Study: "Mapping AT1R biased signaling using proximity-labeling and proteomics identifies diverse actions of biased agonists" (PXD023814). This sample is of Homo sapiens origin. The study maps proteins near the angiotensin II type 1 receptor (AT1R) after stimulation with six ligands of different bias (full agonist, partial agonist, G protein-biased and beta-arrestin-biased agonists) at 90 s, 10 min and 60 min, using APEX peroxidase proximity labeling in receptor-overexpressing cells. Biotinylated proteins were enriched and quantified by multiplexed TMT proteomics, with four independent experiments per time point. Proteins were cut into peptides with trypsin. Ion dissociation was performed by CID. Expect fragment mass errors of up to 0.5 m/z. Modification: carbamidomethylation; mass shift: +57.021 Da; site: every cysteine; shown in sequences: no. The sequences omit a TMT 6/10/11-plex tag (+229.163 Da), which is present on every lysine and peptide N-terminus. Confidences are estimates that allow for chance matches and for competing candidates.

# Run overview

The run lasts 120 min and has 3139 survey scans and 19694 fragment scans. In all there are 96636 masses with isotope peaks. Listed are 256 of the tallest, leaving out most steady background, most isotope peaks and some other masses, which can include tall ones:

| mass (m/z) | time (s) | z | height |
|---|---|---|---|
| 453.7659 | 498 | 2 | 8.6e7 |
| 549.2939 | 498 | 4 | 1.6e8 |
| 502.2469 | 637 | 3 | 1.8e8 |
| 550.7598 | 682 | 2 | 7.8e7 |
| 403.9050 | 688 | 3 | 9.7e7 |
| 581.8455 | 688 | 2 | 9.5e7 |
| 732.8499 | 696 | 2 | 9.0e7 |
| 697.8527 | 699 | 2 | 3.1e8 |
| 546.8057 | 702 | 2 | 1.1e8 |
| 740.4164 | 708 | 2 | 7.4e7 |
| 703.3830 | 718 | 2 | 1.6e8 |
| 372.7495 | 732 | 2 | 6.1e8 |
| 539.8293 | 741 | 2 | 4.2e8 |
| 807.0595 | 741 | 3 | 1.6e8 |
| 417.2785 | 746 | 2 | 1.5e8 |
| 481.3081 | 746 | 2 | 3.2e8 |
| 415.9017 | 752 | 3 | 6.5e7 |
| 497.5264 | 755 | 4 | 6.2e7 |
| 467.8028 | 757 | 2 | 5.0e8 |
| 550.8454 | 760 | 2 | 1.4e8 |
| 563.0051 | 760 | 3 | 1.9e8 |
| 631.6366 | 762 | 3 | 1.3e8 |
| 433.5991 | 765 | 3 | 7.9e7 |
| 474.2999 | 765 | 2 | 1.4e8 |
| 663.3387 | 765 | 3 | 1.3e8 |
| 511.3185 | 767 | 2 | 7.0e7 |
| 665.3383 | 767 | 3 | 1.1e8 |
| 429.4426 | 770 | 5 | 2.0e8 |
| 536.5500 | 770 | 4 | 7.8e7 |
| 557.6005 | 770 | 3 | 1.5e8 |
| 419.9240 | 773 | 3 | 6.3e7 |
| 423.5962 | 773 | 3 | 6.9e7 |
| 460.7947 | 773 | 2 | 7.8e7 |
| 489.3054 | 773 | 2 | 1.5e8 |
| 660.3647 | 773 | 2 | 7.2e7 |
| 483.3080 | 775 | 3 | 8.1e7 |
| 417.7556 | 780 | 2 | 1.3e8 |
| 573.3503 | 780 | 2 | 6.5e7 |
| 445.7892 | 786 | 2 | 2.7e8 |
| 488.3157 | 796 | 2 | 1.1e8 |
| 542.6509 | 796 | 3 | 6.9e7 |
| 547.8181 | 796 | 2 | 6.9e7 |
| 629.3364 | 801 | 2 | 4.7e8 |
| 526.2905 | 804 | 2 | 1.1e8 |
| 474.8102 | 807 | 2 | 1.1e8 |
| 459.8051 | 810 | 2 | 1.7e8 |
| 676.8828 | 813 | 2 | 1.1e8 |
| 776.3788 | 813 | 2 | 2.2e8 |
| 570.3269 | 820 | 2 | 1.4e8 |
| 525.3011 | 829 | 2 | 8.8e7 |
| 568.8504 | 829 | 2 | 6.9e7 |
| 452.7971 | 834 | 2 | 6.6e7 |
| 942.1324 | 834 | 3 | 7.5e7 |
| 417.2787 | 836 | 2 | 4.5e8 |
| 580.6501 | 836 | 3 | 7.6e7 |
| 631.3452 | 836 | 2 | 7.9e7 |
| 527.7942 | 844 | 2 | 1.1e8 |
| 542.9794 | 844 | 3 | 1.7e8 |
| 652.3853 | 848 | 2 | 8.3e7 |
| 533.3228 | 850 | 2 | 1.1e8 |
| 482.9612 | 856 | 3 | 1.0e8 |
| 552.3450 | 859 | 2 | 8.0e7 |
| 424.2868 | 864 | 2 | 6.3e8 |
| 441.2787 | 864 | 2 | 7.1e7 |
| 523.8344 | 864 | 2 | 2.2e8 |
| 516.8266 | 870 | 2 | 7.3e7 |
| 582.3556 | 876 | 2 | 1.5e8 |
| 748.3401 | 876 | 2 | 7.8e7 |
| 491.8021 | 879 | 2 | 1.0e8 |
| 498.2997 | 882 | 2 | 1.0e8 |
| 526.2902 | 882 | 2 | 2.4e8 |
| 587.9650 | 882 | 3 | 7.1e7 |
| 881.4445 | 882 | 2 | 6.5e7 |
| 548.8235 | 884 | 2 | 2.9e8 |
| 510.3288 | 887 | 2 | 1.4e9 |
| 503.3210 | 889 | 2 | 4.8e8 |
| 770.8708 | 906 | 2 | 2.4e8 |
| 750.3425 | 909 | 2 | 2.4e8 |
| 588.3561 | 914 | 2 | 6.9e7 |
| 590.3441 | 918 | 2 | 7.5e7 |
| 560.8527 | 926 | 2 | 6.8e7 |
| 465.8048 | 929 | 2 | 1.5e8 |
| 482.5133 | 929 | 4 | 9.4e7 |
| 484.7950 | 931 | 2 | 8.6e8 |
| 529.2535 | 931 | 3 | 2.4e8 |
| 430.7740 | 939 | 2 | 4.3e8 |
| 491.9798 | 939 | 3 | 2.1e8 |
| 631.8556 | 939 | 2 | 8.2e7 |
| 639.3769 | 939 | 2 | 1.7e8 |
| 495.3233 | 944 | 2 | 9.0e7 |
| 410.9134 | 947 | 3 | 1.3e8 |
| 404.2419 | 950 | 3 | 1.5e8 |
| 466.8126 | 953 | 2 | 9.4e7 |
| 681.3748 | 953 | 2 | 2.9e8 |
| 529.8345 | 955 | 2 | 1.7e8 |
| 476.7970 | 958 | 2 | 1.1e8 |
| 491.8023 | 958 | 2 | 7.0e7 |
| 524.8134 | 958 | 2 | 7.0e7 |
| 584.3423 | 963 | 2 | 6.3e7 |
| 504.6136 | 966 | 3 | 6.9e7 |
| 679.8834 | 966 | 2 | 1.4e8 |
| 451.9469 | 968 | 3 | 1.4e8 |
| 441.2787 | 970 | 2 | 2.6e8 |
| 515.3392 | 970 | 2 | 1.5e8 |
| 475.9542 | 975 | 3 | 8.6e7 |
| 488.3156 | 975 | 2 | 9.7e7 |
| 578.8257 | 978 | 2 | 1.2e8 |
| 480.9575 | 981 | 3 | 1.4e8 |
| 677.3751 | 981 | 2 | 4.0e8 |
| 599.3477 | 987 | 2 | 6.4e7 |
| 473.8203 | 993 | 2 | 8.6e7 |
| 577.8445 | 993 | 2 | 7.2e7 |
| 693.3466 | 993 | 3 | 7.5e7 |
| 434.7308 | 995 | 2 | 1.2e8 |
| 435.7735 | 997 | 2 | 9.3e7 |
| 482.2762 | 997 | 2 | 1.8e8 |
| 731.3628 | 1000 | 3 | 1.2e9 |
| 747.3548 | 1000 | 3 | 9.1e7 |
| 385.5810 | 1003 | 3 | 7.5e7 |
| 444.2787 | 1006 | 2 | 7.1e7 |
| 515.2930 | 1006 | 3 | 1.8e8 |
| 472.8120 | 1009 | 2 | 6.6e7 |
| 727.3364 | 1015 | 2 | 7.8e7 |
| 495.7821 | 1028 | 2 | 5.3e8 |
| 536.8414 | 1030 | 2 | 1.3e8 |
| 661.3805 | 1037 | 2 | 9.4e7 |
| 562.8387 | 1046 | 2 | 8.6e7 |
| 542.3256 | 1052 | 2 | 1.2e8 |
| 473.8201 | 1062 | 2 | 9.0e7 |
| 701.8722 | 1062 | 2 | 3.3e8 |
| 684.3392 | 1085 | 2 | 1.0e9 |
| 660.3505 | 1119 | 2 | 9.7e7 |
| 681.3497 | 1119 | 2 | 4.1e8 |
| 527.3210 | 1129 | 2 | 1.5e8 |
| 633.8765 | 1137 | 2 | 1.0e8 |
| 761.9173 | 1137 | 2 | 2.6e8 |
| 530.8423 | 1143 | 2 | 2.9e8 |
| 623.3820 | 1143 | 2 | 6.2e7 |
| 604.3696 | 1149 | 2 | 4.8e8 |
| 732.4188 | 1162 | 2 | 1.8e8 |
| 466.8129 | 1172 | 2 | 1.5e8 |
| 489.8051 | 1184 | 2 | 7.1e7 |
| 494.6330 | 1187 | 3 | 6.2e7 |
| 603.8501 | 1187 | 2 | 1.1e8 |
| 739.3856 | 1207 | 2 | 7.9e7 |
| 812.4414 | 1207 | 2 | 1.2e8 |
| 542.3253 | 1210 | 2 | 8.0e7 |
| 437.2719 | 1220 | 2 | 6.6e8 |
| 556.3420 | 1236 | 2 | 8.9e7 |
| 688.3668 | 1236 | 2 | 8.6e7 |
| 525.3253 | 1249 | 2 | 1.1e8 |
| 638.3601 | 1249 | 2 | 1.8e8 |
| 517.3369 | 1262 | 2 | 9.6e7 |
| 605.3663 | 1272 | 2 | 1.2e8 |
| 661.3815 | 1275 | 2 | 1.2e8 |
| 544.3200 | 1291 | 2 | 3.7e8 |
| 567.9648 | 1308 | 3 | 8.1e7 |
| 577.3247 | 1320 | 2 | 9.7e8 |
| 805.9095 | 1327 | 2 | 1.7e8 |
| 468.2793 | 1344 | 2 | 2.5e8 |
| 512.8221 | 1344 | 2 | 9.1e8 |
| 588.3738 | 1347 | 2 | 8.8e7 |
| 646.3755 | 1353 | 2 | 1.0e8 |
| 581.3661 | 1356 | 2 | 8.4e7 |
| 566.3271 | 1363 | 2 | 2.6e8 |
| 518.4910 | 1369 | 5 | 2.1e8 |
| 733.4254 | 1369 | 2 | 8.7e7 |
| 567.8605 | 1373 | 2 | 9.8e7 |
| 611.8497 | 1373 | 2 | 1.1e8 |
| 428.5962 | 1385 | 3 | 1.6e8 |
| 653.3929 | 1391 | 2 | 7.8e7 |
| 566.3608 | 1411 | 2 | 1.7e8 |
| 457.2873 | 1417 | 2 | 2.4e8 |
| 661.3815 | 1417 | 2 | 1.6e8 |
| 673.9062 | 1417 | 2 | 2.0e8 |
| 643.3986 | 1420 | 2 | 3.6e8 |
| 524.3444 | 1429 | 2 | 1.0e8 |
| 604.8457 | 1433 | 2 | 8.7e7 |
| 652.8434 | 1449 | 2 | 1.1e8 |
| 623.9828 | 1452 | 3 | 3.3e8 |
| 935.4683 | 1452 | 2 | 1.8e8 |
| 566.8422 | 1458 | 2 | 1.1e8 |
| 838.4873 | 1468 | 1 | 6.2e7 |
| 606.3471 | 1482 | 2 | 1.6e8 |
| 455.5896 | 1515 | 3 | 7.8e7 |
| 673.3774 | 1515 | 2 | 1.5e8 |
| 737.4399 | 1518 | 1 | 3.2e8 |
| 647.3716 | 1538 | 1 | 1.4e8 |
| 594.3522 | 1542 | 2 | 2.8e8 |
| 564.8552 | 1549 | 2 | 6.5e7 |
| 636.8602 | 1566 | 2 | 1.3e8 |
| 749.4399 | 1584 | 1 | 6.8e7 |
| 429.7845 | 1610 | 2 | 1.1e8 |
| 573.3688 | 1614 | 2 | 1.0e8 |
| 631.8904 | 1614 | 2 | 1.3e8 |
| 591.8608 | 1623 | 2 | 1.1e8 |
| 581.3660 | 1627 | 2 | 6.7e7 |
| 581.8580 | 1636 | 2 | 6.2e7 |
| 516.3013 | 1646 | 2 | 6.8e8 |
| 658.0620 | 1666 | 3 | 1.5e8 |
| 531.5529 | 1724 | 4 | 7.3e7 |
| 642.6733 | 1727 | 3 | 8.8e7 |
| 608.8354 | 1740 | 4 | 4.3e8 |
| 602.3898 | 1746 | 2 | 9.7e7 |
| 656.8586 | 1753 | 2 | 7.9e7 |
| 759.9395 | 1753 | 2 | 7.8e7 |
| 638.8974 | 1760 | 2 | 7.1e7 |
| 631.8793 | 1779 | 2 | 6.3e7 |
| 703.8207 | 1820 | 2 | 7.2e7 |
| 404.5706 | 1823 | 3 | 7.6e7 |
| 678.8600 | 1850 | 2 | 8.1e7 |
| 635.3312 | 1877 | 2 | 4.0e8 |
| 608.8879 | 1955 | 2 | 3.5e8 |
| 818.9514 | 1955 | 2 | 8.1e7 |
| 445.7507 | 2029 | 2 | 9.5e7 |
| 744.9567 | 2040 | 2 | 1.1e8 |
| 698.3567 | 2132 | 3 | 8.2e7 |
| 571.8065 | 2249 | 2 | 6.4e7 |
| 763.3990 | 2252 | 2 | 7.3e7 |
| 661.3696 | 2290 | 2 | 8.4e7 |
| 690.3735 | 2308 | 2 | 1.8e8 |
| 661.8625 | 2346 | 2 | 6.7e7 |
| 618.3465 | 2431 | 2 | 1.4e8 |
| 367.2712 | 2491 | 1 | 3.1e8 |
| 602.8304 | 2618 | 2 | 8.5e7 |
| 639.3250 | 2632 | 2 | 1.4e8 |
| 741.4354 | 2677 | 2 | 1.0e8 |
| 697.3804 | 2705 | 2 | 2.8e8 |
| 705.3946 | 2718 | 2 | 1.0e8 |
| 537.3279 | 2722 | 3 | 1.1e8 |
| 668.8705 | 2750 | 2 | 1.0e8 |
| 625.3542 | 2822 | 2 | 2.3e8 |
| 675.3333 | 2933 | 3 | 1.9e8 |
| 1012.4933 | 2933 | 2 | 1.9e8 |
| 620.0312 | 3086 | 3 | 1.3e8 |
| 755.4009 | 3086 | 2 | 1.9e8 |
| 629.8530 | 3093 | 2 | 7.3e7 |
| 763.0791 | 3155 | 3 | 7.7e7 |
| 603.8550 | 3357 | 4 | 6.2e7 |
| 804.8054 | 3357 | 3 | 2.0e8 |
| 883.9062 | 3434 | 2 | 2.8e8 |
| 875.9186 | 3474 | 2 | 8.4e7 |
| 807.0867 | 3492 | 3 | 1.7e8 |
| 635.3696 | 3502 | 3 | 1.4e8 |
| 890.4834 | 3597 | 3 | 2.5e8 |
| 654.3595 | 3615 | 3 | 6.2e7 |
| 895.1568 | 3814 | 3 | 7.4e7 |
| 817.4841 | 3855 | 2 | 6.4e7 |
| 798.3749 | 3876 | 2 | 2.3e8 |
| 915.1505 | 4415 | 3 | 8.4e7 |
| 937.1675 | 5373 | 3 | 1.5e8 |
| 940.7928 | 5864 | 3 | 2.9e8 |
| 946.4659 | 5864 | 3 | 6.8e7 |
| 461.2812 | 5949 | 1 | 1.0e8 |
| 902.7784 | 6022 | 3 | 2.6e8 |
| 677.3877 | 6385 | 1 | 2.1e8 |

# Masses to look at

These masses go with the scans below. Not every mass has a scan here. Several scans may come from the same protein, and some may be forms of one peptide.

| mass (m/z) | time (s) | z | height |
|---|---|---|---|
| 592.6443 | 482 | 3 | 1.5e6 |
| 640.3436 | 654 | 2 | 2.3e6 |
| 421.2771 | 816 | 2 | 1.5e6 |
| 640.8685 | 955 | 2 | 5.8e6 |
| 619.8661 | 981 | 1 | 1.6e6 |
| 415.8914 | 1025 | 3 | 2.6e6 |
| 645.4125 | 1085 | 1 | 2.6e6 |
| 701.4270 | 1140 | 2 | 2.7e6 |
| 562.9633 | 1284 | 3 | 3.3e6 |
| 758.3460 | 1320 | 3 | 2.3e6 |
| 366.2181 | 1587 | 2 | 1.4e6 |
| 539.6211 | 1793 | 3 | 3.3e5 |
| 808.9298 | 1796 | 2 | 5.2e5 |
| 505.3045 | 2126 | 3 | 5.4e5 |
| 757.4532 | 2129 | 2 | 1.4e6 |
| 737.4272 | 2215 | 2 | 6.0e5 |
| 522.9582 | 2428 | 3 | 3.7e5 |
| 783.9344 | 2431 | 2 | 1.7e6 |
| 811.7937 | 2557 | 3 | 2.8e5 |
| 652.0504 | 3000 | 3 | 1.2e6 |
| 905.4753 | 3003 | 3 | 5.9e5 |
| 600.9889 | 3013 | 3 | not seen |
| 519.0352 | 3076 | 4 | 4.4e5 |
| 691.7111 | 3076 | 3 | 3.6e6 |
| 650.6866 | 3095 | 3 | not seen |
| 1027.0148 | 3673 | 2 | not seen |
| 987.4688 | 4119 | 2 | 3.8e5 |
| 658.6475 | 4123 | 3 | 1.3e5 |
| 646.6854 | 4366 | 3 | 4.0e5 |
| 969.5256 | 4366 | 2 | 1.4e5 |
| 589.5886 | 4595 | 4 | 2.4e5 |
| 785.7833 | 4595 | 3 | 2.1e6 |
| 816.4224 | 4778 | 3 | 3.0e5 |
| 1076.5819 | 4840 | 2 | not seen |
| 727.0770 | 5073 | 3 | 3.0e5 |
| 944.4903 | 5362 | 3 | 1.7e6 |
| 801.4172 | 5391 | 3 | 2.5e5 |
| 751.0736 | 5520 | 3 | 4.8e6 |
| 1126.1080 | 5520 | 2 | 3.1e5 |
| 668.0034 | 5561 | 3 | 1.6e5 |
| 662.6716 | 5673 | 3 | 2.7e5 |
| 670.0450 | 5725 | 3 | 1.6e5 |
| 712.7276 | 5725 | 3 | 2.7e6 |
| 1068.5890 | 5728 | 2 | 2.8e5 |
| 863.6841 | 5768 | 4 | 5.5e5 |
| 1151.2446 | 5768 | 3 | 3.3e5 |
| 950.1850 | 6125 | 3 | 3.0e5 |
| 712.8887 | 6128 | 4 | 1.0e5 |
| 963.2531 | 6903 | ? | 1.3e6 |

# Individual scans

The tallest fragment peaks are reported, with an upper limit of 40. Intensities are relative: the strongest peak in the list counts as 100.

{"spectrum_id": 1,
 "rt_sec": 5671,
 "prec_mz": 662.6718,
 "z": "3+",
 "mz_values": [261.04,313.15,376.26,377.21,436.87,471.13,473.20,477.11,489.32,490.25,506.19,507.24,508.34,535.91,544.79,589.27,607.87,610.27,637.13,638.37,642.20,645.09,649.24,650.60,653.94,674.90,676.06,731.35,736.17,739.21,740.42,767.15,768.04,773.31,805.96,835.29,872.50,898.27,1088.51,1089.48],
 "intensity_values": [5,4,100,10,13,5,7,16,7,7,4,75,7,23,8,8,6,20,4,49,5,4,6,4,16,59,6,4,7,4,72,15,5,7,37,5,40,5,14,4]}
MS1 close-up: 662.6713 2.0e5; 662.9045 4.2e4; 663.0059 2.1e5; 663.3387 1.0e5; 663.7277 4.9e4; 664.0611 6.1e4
Proposed sequence: DLSDLVSEMEMMK
Chance of being right: 99%
Also possible: none
Assigned peaks:
376.26,y1
377.21,y1 M+1
436.87,b6^2
489.32,y2-18
490.25,y2-17
507.24,y2
508.34,y2 M+1
535.91,b8-18^2
544.79,b8^2
610.27,b9^2
638.37,y3
642.20,b4-18
674.90,b10^2
731.35,b11-18^2
740.42,b11^2
767.15,y4
768.04,y4 M+1
773.31,b5
805.96,b12^2
872.50,b6
898.27,y5
1088.51,b8
1089.48,b8 M+1

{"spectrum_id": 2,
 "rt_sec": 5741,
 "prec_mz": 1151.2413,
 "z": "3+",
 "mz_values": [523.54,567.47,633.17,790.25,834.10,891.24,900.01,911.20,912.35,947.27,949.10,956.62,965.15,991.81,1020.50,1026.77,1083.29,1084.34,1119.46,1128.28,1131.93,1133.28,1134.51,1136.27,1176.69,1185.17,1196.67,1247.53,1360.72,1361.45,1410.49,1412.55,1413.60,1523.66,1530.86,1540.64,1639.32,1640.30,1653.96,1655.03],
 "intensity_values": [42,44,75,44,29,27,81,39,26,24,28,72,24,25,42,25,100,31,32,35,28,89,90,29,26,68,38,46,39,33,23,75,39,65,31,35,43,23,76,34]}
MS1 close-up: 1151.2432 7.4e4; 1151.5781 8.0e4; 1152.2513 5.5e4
Proposed sequence: LTCADTTAALLTSHLLQSEIGDYDETLDR
Chance of being right: 99%
Also possible: none
Assigned peaks:
633.17,y5
790.25,b5
891.24,b6 or b15-18^2
900.01,b15^2
911.20,y7
912.35,y7 M+1
947.27,b16-18^2
956.62,b16^2
1020.50,b17^2
1083.29,y9
1084.34,y9 M+1
1128.28,b19^2
1134.51,b9
1185.17,b20^2
1196.67,y10
1247.53,b10
1360.72,b11
1410.49,b24^2
1412.55,y12
1413.60,y12 M+1
1540.64,y13
1639.32,b28^2

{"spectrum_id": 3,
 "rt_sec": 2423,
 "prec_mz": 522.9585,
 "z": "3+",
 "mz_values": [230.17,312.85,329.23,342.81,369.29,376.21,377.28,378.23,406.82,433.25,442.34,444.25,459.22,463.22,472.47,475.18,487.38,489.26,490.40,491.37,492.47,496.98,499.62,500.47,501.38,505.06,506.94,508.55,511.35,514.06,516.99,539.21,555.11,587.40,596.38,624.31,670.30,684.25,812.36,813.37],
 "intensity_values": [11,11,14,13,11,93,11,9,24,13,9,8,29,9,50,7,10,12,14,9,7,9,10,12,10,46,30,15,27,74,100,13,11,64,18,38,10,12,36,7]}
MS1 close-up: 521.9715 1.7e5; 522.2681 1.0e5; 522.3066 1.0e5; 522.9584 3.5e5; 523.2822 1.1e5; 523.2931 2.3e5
Proposed sequence: VPEEQMTFK
Chance of being right: 99%
Also possible: none
Assigned peaks:
312.85,y3^2
329.23,b1
342.81,b4^2
369.29,y4-18^2
376.21,y1
377.28,y1 M+1
406.82,b5^2
442.34,y5^2
463.22,b6-18^2
472.47,b6^2
506.94,y6^2
516.99,precursor-18^3
587.40,b8-18^2
596.38,b8^2
624.31,y3
684.25,b4
812.36,b5
813.37,b5 M+1

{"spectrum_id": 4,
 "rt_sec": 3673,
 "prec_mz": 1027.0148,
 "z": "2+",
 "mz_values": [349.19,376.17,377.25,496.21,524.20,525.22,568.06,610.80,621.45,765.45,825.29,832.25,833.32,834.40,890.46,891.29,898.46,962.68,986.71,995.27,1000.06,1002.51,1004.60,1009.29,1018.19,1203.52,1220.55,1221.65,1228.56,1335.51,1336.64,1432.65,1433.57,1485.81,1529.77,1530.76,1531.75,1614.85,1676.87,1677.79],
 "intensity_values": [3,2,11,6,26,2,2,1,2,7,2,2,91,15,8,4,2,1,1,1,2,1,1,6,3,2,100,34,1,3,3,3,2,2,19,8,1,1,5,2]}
Proposed sequence: FFPPDPGQLQEEYTR
Chance of being right: 99%
Also possible: none
Assigned peaks:
349.19,a1
377.25,b1
496.21,a2
524.20,b2
525.22,b2 M+1
621.45,b3
765.45,y13^2
825.29,y6
833.32,b5
834.40,b5 M+1
1018.19,precursor-18^2
1220.55,y10
1221.65,y10 M+1
1228.56,b9
1335.51,y11
1336.64,y11 M+1
1432.65,y12
1433.57,y12 M+1
1485.81,b11
1529.77,y13
1530.76,y13 M+1
1614.85,b12
1676.87,y14
1677.79,y14 M+1

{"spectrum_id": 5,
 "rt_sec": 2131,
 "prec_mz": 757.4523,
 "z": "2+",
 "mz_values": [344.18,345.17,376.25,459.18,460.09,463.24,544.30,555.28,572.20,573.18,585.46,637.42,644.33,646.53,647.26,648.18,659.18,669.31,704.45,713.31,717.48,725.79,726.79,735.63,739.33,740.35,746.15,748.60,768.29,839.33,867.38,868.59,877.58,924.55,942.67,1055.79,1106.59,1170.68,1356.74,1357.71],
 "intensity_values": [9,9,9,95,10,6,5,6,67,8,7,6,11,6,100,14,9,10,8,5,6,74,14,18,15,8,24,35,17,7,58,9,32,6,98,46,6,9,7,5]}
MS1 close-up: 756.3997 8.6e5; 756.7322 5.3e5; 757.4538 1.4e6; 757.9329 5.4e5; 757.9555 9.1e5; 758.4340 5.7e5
Proposed sequence: NDLPVVPSSK
Chance of being right: 99%
Also possible: none
Assigned peaks:
344.18,b1
376.25,y1
459.18,b2
460.09,b2 M+1
463.24,y2
544.30,a3
555.28,b3-17
572.20,b3
573.18,b3 M+1
647.26,y4
648.18,y4 M+1
669.31,b4
746.15,y5
748.60,precursor-18^2
768.29,b5
839.33,a6
867.38,b6
924.55,y7-18
942.67,y7
1055.79,y8
1170.68,y9

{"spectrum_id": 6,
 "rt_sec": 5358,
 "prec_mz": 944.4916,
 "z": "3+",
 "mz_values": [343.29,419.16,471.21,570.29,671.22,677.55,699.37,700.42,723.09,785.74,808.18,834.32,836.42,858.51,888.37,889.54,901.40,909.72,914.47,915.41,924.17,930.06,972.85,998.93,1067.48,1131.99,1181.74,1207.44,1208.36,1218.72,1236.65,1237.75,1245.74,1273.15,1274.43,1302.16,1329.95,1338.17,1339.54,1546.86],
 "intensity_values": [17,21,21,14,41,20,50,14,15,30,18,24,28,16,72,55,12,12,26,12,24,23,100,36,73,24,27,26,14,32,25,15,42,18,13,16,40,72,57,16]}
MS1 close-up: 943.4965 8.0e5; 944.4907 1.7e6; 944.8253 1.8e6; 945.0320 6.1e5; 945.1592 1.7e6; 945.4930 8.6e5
Proposed sequence: not identified

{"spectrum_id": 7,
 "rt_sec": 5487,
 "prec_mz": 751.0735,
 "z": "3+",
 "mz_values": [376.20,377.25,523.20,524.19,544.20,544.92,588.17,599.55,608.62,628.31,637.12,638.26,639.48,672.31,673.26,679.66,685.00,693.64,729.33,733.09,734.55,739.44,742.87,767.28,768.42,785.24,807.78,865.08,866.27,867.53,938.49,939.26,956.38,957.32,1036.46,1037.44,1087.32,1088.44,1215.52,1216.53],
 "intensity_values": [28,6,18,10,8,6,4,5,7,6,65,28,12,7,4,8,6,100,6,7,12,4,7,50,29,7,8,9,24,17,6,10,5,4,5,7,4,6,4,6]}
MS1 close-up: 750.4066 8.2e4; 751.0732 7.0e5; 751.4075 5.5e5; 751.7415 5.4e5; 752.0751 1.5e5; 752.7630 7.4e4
Proposed sequence: LEAELGNMQGLVEDFK
Chance of being right: 99%
Also possible: none
Assigned peaks:
376.20,y1
377.25,y1 M+1
523.20,y2
544.20,b8^2
637.12,b10^2
638.26,y3
672.31,b4
693.64,b11^2
742.87,b12^2
767.28,y4
768.42,y4 M+1
785.24,b5
807.78,b13^2
865.08,b14^2
866.27,y5
956.38,b7
1036.46,y7
1087.32,b8
1215.52,b9

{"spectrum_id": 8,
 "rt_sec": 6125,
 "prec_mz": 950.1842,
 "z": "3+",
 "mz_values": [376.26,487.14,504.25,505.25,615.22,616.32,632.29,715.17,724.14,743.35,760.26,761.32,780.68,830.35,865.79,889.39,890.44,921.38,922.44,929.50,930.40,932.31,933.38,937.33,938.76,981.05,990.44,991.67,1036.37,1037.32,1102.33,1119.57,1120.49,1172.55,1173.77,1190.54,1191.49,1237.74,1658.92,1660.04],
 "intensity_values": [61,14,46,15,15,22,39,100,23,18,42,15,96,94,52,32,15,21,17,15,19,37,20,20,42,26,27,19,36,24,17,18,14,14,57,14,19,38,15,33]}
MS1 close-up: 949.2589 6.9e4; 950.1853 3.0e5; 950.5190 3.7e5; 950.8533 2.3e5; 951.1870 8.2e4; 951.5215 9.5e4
Proposed sequence: TDVATGFDPLSLLVAETEQQQK
Chance of being right: 99%
Also possible: none
Assigned peaks:
376.26,y1
504.25,y2
505.25,y2 M+1
615.22,y3-17
616.32,b4
632.29,y3
724.14,b12^2
743.35,y4-17
760.26,y4
761.32,y4 M+1
780.68,b13^2
830.35,b14^2
865.79,b15^2
889.39,y5
890.44,y5 M+1
921.38,b7
930.40,b16^2
990.44,y6
1036.37,b8
1037.32,b8 M+1
1119.57,y7
1120.49,y7 M+1
1172.55,y8-18
1190.54,y8
1658.92,b14

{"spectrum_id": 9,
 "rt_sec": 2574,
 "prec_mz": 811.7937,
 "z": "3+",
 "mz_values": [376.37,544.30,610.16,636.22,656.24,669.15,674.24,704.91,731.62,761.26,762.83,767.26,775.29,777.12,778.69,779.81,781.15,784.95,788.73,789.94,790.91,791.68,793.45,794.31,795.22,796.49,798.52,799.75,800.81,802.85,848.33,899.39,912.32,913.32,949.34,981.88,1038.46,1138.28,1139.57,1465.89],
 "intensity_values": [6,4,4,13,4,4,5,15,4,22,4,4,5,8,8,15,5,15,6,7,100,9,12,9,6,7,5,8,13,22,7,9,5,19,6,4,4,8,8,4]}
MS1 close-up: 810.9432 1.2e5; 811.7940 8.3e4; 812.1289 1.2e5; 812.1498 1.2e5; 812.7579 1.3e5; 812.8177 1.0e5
Proposed sequence: QLGQVEIGSSKPDMEK
Chance of being right: 90%
Also possible: none
Assigned peaks:
636.22,y3
656.24,b4
775.29,y10^2
784.95,b11-17^2 or b11-18^2
793.45,b11^2
848.33,y5
899.39,b13^2
981.88,y14^2
1038.46,y15^2

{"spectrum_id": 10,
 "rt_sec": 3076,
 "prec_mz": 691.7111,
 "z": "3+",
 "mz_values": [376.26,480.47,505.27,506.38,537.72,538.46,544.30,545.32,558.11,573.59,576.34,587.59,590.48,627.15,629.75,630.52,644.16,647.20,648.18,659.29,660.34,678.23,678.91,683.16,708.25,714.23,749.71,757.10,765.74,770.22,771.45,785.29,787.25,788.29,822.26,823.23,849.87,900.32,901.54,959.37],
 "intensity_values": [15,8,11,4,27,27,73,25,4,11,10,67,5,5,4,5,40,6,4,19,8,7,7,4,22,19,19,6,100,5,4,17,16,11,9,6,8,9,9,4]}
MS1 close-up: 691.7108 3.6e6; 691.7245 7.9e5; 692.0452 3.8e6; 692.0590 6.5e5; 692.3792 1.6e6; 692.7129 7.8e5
Proposed sequence: IGCYVHDVIQDPAK
Chance of being right: 99%
Also possible: none
Assigned peaks:
376.26,y1
505.27,y11^3
537.72,b7^2
544.30,y3
545.32,y3 M+1
587.59,b8^2
644.16,b9^2
659.29,y4
660.34,y4 M+1
708.25,b10^2
765.74,b11^2
770.22,y5-17
787.25,y5
822.26,b5
900.32,y6
959.37,b6

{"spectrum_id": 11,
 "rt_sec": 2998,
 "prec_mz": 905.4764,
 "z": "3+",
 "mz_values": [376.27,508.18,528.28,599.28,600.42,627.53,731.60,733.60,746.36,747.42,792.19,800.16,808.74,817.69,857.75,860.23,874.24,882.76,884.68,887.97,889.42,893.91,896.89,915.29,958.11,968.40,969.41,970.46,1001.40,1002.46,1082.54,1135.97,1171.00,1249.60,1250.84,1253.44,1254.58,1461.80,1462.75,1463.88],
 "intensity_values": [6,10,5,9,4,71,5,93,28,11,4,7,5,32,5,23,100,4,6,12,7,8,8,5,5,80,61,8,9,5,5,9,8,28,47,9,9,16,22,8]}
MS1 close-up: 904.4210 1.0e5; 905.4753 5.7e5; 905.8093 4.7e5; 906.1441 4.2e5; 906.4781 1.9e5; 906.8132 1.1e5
Proposed sequence: NLAAFPASHDPDPAIPAPTATPSAR
Chance of being right: 90%
Also possible: none
Assigned peaks:
528.28,b3
599.28,b4
600.42,b4 M+1
627.53,b10^2
731.60,y15^2
733.60,b12^2
746.36,b5
747.42,b5 M+1
817.69,b14^2
874.24,b15^2
958.11,b17^2
968.40,y10
969.41,y10 M+1
1001.40,b8
1002.46,b8 M+1
1249.60,y13
1253.44,b10
1254.58,b10 M+1
1461.80,y15

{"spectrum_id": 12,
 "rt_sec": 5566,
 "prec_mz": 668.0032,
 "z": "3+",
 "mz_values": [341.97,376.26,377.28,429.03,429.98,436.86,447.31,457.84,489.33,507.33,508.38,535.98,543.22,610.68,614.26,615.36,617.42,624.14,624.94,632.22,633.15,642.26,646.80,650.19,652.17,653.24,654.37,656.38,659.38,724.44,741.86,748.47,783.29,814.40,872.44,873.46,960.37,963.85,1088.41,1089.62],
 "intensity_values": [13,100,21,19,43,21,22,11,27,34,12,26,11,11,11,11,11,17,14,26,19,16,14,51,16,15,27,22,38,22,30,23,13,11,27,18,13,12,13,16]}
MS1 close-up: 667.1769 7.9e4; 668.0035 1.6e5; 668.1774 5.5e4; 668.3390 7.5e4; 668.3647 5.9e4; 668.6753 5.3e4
Against scan 1, the neutral mass is about 15.99 Da heavier. Shared peaks include that scan's b6, b6^2, b8, b9^2, y1 and y2. Shifted by that mass, divided by the ion's charge: scan 1's b11^2 to 748.47, y3 to 654.37, y4 to 783.29.
Proposed sequence: DLSDLVSEMEM[+15.9949]MK
Chance of being right: 98%
Also possible: none
Assigned peaks:
376.26,y1
377.28,y1 M+1
436.86,b6^2
457.84,y5^2
489.33,y2-18
507.33,y2
508.38,y2 M+1
535.98,b8-18^2
610.68,b9^2
615.36,y8^2
642.26,b4-18
654.37,y3
748.47,b11^2
783.29,y4
872.44,b6
873.46,b6 M+1
1088.41,b8

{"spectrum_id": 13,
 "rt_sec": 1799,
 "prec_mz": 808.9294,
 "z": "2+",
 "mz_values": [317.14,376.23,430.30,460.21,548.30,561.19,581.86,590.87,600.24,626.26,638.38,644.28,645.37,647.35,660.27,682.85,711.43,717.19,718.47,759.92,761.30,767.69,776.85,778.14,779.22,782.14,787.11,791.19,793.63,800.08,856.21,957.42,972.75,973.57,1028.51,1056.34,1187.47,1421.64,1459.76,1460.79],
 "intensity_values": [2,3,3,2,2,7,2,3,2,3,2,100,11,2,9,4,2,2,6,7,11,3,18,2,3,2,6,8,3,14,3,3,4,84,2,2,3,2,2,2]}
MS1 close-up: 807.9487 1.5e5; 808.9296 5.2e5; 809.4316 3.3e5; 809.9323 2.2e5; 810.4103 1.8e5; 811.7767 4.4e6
Proposed sequence: SIMVTPDPSTPSR
Chance of being right: 99%
Also possible: none
Assigned peaks:
317.14,b1
430.30,b2
460.21,y4
561.19,b3
626.26,y6-18
644.28,y6
645.37,y6 M+1
660.27,b4
761.30,b5
800.08,precursor-18^2
856.21,y8
957.42,y9
973.57,b7
1187.47,y11

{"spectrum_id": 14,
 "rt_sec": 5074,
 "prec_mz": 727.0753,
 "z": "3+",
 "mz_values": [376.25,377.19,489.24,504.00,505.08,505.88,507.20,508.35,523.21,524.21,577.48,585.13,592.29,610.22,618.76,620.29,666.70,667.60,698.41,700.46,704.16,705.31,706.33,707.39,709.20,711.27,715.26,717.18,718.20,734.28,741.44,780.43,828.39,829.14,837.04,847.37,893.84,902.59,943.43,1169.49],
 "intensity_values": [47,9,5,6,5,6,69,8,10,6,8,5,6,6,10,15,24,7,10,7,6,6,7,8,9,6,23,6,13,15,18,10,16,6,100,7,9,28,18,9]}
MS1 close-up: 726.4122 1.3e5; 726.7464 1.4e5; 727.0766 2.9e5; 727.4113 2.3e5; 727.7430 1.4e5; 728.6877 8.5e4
Proposed sequence: ALDLVSDPEYINLMK
Chance of being right: 99%
Also possible: none
Assigned peaks:
376.25,y1
377.19,y1 M+1
489.24,y2-18
505.88,y6^2
507.20,y2
508.35,y2 M+1
585.13,b9^2
618.76,y8^2
620.29,y3
666.70,b10^2
734.28,y4
741.44,b5
780.43,b12^2
828.39,b6
837.04,b13^2
847.37,y5
893.84,b14-18^2 or b14-17^2
902.59,b14^2
943.43,b7
1169.49,b9

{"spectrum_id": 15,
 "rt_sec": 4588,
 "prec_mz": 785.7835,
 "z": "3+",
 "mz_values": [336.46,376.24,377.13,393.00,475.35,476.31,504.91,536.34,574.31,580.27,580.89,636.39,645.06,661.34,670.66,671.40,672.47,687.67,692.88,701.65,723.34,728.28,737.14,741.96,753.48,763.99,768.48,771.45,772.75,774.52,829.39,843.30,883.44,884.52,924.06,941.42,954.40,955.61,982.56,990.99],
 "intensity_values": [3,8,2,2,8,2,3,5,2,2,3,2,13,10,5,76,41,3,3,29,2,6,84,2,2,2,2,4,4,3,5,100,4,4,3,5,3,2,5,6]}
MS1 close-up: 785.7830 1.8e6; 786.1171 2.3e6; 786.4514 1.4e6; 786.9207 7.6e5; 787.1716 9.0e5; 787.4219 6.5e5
Proposed sequence: DHSFLTNDELAVLPVVK
Chance of being right: 99%
Also possible: none
Assigned peaks:
376.24,y1
377.13,y1 M+1
475.35,y2
476.31,y2 M+1
574.31,y3
645.06,b9^2
671.40,y4
672.47,y4 M+1
701.65,b10^2
737.14,b11^2
829.39,b5
843.30,b13^2

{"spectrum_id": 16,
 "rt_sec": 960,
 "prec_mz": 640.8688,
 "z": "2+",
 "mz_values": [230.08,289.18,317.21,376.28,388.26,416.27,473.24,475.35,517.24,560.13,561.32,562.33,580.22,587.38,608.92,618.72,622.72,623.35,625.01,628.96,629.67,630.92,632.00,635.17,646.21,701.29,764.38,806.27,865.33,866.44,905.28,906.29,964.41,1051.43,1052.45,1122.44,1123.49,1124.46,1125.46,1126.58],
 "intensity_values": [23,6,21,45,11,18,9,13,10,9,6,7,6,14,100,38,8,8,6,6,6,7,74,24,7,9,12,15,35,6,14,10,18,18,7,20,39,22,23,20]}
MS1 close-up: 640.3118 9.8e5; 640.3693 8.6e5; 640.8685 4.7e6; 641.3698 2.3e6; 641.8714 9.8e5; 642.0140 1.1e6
Proposed sequence: SVTECVK
Chance of being right: 99%
Also possible: none
Assigned peaks:
289.18,a1
317.21,b1
376.28,y1
388.26,a2
416.27,b2
475.35,y2
517.24,b3
632.00,precursor-18^2
635.17,y3
646.21,b4
764.38,y4
806.27,b5
865.33,y5
866.44,y5 M+1
905.28,b6
906.29,b6 M+1
964.41,y6

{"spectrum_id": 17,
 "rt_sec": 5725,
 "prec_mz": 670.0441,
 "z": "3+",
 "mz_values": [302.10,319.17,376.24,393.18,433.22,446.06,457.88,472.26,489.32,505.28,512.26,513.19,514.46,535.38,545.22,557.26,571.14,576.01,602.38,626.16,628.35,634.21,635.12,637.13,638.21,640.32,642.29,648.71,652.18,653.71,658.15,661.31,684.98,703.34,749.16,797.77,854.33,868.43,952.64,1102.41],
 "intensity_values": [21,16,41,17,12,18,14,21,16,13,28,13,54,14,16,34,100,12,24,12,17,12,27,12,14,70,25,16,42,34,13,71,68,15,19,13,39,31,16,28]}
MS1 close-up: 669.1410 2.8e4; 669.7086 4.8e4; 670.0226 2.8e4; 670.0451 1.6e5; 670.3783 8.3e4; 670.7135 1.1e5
Proposed sequence: YPPPTELLDLQPLPVS
Chance of being right: 90%
Also possible: none
Assigned peaks:
302.10,y3
393.18,b1
457.88,b6^2
472.26,b2-18
512.26,y5
513.19,y5 M+1
514.46,b7^2
571.14,b8^2
628.35,b9^2
640.32,y6
684.98,b10^2
749.16,b11^2
797.77,b12^2
854.33,b13^2
868.43,y8

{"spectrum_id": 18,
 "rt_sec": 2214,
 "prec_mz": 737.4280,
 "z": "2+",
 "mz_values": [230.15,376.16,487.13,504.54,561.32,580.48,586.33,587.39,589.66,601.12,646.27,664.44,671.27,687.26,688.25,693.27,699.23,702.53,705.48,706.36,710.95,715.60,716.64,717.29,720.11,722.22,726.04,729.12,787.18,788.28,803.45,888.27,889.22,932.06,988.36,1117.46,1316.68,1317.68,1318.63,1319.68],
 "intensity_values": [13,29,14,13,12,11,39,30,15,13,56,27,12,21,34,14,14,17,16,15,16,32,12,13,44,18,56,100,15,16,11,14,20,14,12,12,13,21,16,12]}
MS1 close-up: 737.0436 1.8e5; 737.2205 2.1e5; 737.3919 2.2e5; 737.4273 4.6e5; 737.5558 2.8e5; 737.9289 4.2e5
Proposed sequence: QENWTPLK
Chance of being right: 98%
Also possible: none
Assigned peaks:
376.16,y1
487.13,b2
586.33,y3
601.12,b3
687.26,y4
729.12,precursor-17^2
787.18,b4
888.27,b5

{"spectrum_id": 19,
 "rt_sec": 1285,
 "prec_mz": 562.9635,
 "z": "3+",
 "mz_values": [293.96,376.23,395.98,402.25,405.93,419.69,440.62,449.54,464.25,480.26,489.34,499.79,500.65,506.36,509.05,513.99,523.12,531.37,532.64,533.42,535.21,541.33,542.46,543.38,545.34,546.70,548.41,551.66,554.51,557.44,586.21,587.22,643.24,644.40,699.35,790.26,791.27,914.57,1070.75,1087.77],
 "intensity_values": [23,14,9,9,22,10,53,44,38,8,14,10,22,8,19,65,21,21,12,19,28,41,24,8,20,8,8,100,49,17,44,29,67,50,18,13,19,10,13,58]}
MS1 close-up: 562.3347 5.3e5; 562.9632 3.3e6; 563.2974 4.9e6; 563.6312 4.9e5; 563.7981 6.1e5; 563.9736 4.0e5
Proposed sequence: HISENSFGPSGGLR
Chance of being right: 99%
Also possible: none
Assigned peaks:
293.96,y6^2
395.98,y8^2
402.25,y4
405.93,b5^2
449.54,b6^2
480.26,b2
489.34,y5
513.99,b7-18^2
523.12,b7^2
551.66,b8^2
586.21,y6
643.24,y7 or b10^2
790.26,y8

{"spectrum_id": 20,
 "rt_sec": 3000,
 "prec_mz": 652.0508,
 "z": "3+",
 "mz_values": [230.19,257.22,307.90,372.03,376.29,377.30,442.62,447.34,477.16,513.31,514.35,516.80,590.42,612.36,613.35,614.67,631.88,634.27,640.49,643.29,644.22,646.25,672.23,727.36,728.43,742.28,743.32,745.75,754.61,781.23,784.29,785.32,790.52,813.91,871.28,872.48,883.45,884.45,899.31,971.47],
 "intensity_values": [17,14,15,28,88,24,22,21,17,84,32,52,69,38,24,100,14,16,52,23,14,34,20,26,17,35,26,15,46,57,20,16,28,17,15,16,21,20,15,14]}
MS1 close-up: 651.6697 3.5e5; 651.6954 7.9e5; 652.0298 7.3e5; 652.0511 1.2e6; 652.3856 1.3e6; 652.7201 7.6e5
Proposed sequence: VLAVN[+0.9840]GVSLEGATHK
Chance of being right: 80%
Also possible: none
Assigned peaks:
257.22,y2^2 or b3^2
307.90,y3^2
376.29,y1
377.30,y1 M+1
513.31,y2 or b3
612.36,b4
614.67,y10^2
646.25,precursor-18^3
672.23,y11^2
727.36,b5
742.28,y5
784.29,b6
813.91,y14^2
871.28,y6
883.45,b7

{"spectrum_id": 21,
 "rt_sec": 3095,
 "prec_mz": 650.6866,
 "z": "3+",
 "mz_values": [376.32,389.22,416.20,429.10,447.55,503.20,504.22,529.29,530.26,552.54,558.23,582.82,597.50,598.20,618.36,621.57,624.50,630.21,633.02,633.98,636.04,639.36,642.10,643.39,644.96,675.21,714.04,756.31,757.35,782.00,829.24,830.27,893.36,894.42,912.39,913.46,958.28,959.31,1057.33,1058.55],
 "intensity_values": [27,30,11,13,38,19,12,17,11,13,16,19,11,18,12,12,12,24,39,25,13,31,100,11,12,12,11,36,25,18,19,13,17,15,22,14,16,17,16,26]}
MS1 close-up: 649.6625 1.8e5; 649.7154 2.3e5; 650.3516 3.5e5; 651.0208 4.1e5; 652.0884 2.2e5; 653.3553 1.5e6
Proposed sequence: CLPNDEVHNLIQLR
Chance of being right: 99%
Also possible: none
Assigned peaks:
416.20,y3
447.55,y7^2
503.20,b2
529.29,y4 or b7^2
597.50,b8^2
642.10,y5
756.31,y6
829.24,b5
830.27,b5 M+1
893.36,y7
958.28,b6
1057.33,b7

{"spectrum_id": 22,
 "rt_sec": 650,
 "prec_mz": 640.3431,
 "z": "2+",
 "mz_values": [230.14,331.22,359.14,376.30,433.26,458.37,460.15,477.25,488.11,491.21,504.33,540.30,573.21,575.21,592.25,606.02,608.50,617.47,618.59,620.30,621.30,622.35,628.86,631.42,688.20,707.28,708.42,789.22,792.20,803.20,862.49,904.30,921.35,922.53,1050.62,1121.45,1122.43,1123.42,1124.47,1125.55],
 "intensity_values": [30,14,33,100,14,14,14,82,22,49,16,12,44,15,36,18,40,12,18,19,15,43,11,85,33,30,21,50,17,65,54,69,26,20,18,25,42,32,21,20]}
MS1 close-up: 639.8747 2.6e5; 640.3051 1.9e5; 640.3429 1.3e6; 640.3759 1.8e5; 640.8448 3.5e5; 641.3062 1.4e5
Proposed sequence: EVDDDTK
Chance of being right: 99%
Also possible: none
Assigned peaks:
331.22,a1
359.14,b1
376.30,y1
458.37,b2
460.15,y2-17
477.25,y2
573.21,b3
575.21,y3-17
592.25,y3
631.42,precursor-18^2
688.20,b4
707.28,y4
803.20,b5
904.30,b6
921.35,y6
922.53,y6 M+1

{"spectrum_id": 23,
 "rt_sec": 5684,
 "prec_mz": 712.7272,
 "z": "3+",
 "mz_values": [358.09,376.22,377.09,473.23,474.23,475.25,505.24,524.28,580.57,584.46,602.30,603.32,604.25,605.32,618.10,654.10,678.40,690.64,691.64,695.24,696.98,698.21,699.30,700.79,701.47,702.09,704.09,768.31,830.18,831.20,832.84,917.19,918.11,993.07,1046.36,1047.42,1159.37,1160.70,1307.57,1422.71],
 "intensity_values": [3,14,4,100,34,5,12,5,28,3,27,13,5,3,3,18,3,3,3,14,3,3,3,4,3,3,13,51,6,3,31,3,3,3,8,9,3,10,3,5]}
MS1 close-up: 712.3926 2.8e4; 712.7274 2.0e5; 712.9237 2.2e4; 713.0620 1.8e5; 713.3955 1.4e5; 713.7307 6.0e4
Proposed sequence: LLDNTMEIFDIEPK
Chance of being right: 99%
Also possible: none
Assigned peaks:
376.22,y1
377.09,y1 M+1
473.23,y2
474.23,y2 M+1
580.57,b8^2
602.30,y3
603.32,y3 M+1
654.10,b9^2
768.31,b11^2 or b5-18
832.84,b12^2
1046.36,b7

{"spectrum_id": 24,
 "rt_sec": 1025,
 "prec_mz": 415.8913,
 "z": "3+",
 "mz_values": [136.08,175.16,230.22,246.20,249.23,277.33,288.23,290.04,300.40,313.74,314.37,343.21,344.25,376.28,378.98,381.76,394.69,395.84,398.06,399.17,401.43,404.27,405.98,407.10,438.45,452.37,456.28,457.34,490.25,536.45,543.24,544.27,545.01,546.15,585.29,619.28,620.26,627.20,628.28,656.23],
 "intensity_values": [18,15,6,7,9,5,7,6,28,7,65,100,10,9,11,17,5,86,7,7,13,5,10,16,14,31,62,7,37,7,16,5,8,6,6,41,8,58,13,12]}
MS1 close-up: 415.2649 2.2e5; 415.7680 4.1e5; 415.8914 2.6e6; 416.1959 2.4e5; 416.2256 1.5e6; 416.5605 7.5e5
Proposed sequence: MEHYLPAR
Chance of being right: 99%
Also possible: none
Assigned peaks:
136.08,immonium Y
175.16,y1
246.20,y2
314.37,b3^2
343.21,y3
378.98,y6^2
395.84,b4^2
452.37,b5^2
456.28,y4
457.34,y4 M+1
490.25,b2
536.45,b7^2
619.28,y5
620.26,y5 M+1
627.20,b3
628.28,b3 M+1

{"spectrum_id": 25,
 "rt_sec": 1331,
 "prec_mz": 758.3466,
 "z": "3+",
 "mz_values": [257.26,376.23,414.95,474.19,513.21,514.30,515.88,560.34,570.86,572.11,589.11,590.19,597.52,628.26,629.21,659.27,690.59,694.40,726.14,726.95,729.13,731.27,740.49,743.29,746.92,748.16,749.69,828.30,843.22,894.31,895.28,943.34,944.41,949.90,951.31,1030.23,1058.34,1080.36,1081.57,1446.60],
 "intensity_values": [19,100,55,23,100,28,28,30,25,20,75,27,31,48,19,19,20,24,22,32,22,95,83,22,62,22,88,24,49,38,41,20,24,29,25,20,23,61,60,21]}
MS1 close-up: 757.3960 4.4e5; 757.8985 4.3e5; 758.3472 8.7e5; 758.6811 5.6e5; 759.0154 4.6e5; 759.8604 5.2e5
Proposed sequence: EDDGTFGEYSDAEDHK
Chance of being right: 99%
Also possible: none
Assigned peaks:
257.26,y2^2
376.23,y1
474.19,b2
513.21,y2
514.30,y2 M+1
515.88,y7^2
589.11,b3
590.19,b3 M+1
597.52,y8^2
628.26,y3
629.21,y3 M+1
690.59,y10^2
729.13,b5-18
749.69,b12-18^2
828.30,y5
843.22,y13^2
894.31,b6
943.34,y6
951.31,b7
1080.36,b8

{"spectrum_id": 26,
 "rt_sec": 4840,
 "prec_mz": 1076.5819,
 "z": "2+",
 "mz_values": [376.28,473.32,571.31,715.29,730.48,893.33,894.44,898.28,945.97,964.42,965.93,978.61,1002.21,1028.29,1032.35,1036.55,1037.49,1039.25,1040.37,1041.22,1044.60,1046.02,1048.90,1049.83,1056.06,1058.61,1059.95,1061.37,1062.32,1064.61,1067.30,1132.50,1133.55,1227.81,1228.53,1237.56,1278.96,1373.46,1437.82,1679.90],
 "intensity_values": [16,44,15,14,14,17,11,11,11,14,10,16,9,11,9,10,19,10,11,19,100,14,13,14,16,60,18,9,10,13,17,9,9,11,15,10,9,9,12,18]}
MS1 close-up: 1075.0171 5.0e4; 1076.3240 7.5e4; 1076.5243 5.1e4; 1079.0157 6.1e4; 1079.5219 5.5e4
Compared with scan 23, the neutral mass is about 15.99 Da heavier. The peaks in common include scan 23's y1 and y2. Shifted by that mass: that scan's b7 to 1062.32.
Proposed sequence: LLDNTM[+15.9949]EIFDIEPK
Chance of being right: 90%
Also possible: none
Assigned peaks:
376.28,y1
473.32,y2
571.31,b3
715.29,y4
1044.60,b7-18
1062.32,b7
1437.82,b10
1679.90,b12

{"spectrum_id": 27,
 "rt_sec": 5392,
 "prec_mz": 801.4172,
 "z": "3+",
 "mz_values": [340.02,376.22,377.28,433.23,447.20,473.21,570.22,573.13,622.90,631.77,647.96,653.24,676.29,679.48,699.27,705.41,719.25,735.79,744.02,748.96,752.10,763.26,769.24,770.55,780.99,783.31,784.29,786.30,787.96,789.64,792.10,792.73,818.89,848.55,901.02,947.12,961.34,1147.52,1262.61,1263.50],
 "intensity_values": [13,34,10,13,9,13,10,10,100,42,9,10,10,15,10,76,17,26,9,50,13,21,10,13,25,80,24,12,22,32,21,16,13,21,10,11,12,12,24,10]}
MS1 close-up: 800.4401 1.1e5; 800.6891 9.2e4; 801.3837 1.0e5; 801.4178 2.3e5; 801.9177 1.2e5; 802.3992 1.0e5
Proposed sequence: FNIDEVLQEWEAEHGK
Chance of being right: 90%
Also possible: none
Assigned peaks:
376.22,y1
433.23,y2
473.21,b2-18
570.22,y3
676.29,y15^3
699.27,y4
719.25,b4
770.55,y5
848.55,b5

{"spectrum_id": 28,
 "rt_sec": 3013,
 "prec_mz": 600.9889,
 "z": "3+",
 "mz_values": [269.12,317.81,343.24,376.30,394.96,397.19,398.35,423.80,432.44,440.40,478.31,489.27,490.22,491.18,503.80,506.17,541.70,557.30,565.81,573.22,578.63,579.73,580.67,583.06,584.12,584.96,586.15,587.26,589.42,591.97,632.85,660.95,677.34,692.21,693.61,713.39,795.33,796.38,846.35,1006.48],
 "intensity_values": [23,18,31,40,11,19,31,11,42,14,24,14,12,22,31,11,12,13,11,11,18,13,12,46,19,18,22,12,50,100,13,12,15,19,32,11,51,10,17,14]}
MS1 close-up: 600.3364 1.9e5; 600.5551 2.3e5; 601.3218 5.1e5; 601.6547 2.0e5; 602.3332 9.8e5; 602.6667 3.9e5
Proposed sequence: LPPPPDCPTSLHQL
Chance of being right: 99%
Also possible: none
Assigned peaks:
317.81,b4^2
343.24,b1
397.19,y3
398.35,y7^2
440.40,b2
478.31,y8^2
503.80,b7^2
632.85,y11^2
713.39,b5-18
795.33,y7
796.38,y7 M+1
846.35,b6
1006.48,b7

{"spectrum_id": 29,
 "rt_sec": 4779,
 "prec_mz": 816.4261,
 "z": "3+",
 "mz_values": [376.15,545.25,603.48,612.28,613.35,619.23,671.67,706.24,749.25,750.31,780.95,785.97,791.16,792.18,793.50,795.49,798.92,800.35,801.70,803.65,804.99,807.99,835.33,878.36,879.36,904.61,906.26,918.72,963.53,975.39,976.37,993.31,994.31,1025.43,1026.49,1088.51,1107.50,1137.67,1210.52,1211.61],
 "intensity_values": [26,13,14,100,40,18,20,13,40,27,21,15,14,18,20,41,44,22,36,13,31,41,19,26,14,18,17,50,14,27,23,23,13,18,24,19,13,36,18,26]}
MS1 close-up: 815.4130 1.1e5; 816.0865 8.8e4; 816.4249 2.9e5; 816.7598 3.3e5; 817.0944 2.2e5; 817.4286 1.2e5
Proposed sequence: EFLSEASIMGQFEHPNIIR
Chance of being right: 99%
Also possible: none
Assigned peaks:
612.28,y5
613.35,y5 M+1
619.23,b3 or b9^2
671.67,y11^2
706.24,b4
749.25,y6
835.33,b5
878.36,y7
879.36,y7 M+1
918.72,b14^2
975.39,b7-18
993.31,b7
994.31,b7 M+1
1025.43,y8
1088.51,b8-18
1210.52,y10

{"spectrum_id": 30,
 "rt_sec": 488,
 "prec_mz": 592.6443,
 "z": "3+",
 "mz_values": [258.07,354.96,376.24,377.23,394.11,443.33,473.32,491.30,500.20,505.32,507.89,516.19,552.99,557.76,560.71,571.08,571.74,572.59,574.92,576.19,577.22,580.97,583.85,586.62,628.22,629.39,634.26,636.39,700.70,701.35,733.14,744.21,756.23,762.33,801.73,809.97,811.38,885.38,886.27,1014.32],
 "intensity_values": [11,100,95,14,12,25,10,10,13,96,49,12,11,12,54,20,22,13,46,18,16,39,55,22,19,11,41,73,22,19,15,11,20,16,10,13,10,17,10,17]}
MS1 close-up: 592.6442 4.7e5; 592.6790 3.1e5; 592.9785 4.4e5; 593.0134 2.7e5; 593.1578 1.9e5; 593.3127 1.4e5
Proposed sequence: AAQQQEEQEEK
Chance of being right: 99%
Also possible: none
Assigned peaks:
376.24,y1
377.23,y1 M+1
443.33,b6^2
500.20,b3
505.32,y2
507.89,b7^2
571.74,b8^2
574.92,y7^2
586.62,precursor-18^3
628.22,b4
634.26,y3
636.39,b9^2
700.70,b10^2
756.23,b5
762.33,y4
885.38,b6
886.27,b6 M+1
1014.32,b7

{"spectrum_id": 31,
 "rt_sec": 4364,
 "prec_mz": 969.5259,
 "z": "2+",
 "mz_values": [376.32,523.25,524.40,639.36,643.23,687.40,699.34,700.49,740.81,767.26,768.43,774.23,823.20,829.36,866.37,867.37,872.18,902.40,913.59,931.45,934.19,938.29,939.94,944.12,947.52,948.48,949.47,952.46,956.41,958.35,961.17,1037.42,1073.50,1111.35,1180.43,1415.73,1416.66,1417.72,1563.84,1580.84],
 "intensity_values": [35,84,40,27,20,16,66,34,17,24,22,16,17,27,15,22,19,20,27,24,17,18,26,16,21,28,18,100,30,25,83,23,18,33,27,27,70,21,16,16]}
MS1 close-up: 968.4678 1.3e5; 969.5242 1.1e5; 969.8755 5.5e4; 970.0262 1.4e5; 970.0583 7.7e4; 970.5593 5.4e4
Relative to scan 7, this peptide measures about 313.16 Da lighter. Shared peaks include scan 7's y1, y2, y4 and y5. Shifted by that mass: scan 7's b7 to 643.23 (b4 here), b8 to 774.23 (b5 here), b9 to 902.40 (b6 here).
Proposed sequence: ELGNMQGLVEDFK
Chance of being right: 99%
Also possible: none
Assigned peaks:
376.32,y1
523.25,y2
524.40,y2 M+1
639.36,y9-18^2
643.23,b4
767.26,y4
774.23,b5
866.37,y5
902.40,b6
931.45,a7
1415.73,b11

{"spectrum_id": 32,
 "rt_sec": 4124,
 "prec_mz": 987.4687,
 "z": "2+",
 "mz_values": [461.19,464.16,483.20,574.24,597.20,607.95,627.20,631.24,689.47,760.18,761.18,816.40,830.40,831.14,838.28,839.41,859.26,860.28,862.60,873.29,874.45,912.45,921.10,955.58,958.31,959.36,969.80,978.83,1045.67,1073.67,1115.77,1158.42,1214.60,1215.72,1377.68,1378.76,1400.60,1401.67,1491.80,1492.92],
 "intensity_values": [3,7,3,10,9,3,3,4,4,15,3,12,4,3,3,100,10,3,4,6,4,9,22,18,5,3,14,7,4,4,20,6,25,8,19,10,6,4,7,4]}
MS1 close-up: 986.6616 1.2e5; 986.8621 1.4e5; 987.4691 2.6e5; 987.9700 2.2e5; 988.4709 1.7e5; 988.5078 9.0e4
Proposed sequence: CALGGQGLEVYNWYD
Chance of being right: 99%
Also possible: none
Assigned peaks:
461.19,b2
483.20,y3
574.24,b3
597.20,y4
631.24,b4
760.18,y5
761.18,y5 M+1
816.40,b6
859.26,y6
860.28,y6 M+1
873.29,b7
874.45,b7 M+1
1158.42,y9
1214.60,b10
1215.72,b10 M+1
1377.68,b11
1378.76,b11 M+1
1400.60,y12
1401.67,y12 M+1
1491.80,b12
1492.92,b12 M+1

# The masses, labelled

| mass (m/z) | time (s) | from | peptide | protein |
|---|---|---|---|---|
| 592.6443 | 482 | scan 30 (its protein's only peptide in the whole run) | AAQQQEEQEEK | IGBP1 (rests on one peptide) |
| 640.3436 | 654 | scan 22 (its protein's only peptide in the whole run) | EVDDDTK | SUSD5 (rests on one peptide) |
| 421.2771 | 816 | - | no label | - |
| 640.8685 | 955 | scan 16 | SVTECVK | PCBP1 |
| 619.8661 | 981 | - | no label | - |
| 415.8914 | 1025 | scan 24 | MEHYLPAR | PTPN13 |
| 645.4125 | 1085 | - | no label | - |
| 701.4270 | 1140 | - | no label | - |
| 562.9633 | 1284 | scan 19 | HISENSFGPSGGLR | PTPN13 |
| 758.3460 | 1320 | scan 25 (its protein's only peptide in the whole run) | EDDGTFGEYSDAEDHK | NRCAM (rests on one peptide) |
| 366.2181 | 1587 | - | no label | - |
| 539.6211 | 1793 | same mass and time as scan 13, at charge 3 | SIMVTPDPSTPSR | WDR6 |
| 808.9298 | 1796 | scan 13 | SIMVTPDPSTPSR | WDR6 |
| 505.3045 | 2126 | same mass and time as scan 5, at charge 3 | NDLPVVPSSK | PTPN13 |
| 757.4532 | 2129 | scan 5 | NDLPVVPSSK | PTPN13 |
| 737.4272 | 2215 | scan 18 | QENWTPLK | PTPN13 |
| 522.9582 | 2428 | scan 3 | VPEEQMTFK | FGFR2 |
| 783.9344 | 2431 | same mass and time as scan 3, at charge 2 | VPEEQMTFK | FGFR2 |
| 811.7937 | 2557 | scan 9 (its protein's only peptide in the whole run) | QLGQVEIGSSKPDMEK | MAGI3 (rests on one peptide) |
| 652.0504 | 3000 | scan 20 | VLAVN[+0.9840]GVSLEGATHK (uncertain) | PTPN13, if the peptide is right |
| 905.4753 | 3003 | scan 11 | NLAAFPASHDPDPAIPAPTATPSAR | MINK1 |
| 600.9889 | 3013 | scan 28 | LPPPPDCPTSLHQL | EPHB4 |
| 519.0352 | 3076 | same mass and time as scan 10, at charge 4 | IGCYVHDVIQDPAK | PTPN13 |
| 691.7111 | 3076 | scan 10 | IGCYVHDVIQDPAK | PTPN13 |
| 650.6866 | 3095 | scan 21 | CLPNDEVHNLIQLR | PLD1 |
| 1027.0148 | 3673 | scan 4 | FFPPDPGQLQEEYTR | FARP2 |
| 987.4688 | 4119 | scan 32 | CALGGQGLEVYNWYD | WDR6 |
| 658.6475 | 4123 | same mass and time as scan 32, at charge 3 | CALGGQGLEVYNWYD | WDR6 |
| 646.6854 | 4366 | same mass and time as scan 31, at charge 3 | ELGNMQGLVEDFK | KRT8 (or a close relative) |
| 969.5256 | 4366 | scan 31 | ELGNMQGLVEDFK | KRT8 (or a close relative) |
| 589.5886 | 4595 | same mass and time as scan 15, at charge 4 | DHSFLTNDELAVLPVVK | PTPN13 |
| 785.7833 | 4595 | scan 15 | DHSFLTNDELAVLPVVK | PTPN13 |
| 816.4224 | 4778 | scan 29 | EFLSEASIMGQFEHPNIIR | EPHB4 |
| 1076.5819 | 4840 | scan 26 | LLDNTM[+15.9949]EIFDIEPK | FARP2 |
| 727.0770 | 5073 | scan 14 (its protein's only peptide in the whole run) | ALDLVSDPEYINLMK | MINDY3 (rests on one peptide) |
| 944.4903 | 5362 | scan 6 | no label | - |
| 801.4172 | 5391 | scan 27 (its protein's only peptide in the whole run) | FNIDEVLQEWEAEHGK | RCOR1 (rests on one peptide) |
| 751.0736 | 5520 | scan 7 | LEAELGNMQGLVEDFK | KRT8 (or a close relative) |
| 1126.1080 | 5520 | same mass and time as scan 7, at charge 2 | LEAELGNMQGLVEDFK | KRT8 (or a close relative) |
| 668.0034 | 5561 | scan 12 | DLSDLVSEMEM[+15.9949]MK | FGFR2 (or a close relative) |
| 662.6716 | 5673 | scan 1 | DLSDLVSEMEMMK | FGFR2 (or a close relative) |
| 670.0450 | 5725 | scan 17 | YPPPTELLDLQPLPVS | SNRNP200 |
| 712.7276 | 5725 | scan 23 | LLDNTMEIFDIEPK | FARP2 |
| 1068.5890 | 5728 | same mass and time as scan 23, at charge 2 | LLDNTMEIFDIEPK | FARP2 |
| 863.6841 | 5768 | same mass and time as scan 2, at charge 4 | LTCADTTAALLTSHLLQSEIGDYDETLDR | FARP2 |
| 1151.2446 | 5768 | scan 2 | LTCADTTAALLTSHLLQSEIGDYDETLDR | FARP2 |
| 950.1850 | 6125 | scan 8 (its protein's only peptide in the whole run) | TDVATGFDPLSLLVAETEQQQK | DENND4A (rests on one peptide) |
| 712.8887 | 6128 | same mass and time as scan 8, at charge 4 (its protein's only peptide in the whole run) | TDVATGFDPLSLLVAETEQQQK | DENND4A (rests on one peptide) |
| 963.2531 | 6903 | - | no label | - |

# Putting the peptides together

- Scans 1, 3 and 12: 2 peptides of Fibroblast growth factor receptor 2 (FGFR2, P21802). These scans cover residues 527-539 and 593-601 of its 821 residues. 1 of the peptides could also come from a close relative.
- Scans 2, 4, 23 and 26: 3 peptides of FERM, ARHGEF and pleckstrin domain-containing protein 2 (FARP2, O94887). These scans cover residues 50-63, 123-137 and 153-181 of its 1054 residues.
- Scans 5, 10, 15, 18, 19 and 24: 6 peptides of Tyrosine-protein phosphatase non-receptor type 13 (PTPN13, Q12923). These scans cover residues 726-733, 1227-1240, 1764-1771, 1810-1823, 1965-1974 and 2169-2185 of its 2485 residues. Scan 20 may belong here too.
- Scans 7 and 31: 2 peptides of Keratin, type II cytoskeletal 8 (KRT8, P05787). These scans cover residues 161-176 of its 483 residues.
- Scans 13 and 32: 2 peptides of tRNA (34-2'-O)-methyltransferase regulator WDR6 (WDR6, Q9NNW5). These scans cover residues 815-827 and 1107-1121 of its 1121 residues.
- Scans 28 and 29: 2 peptides of Ephrin type-B receptor 4 (EPHB4, P54760). These scans cover residues 660-678 and 839-852 of its 987 residues.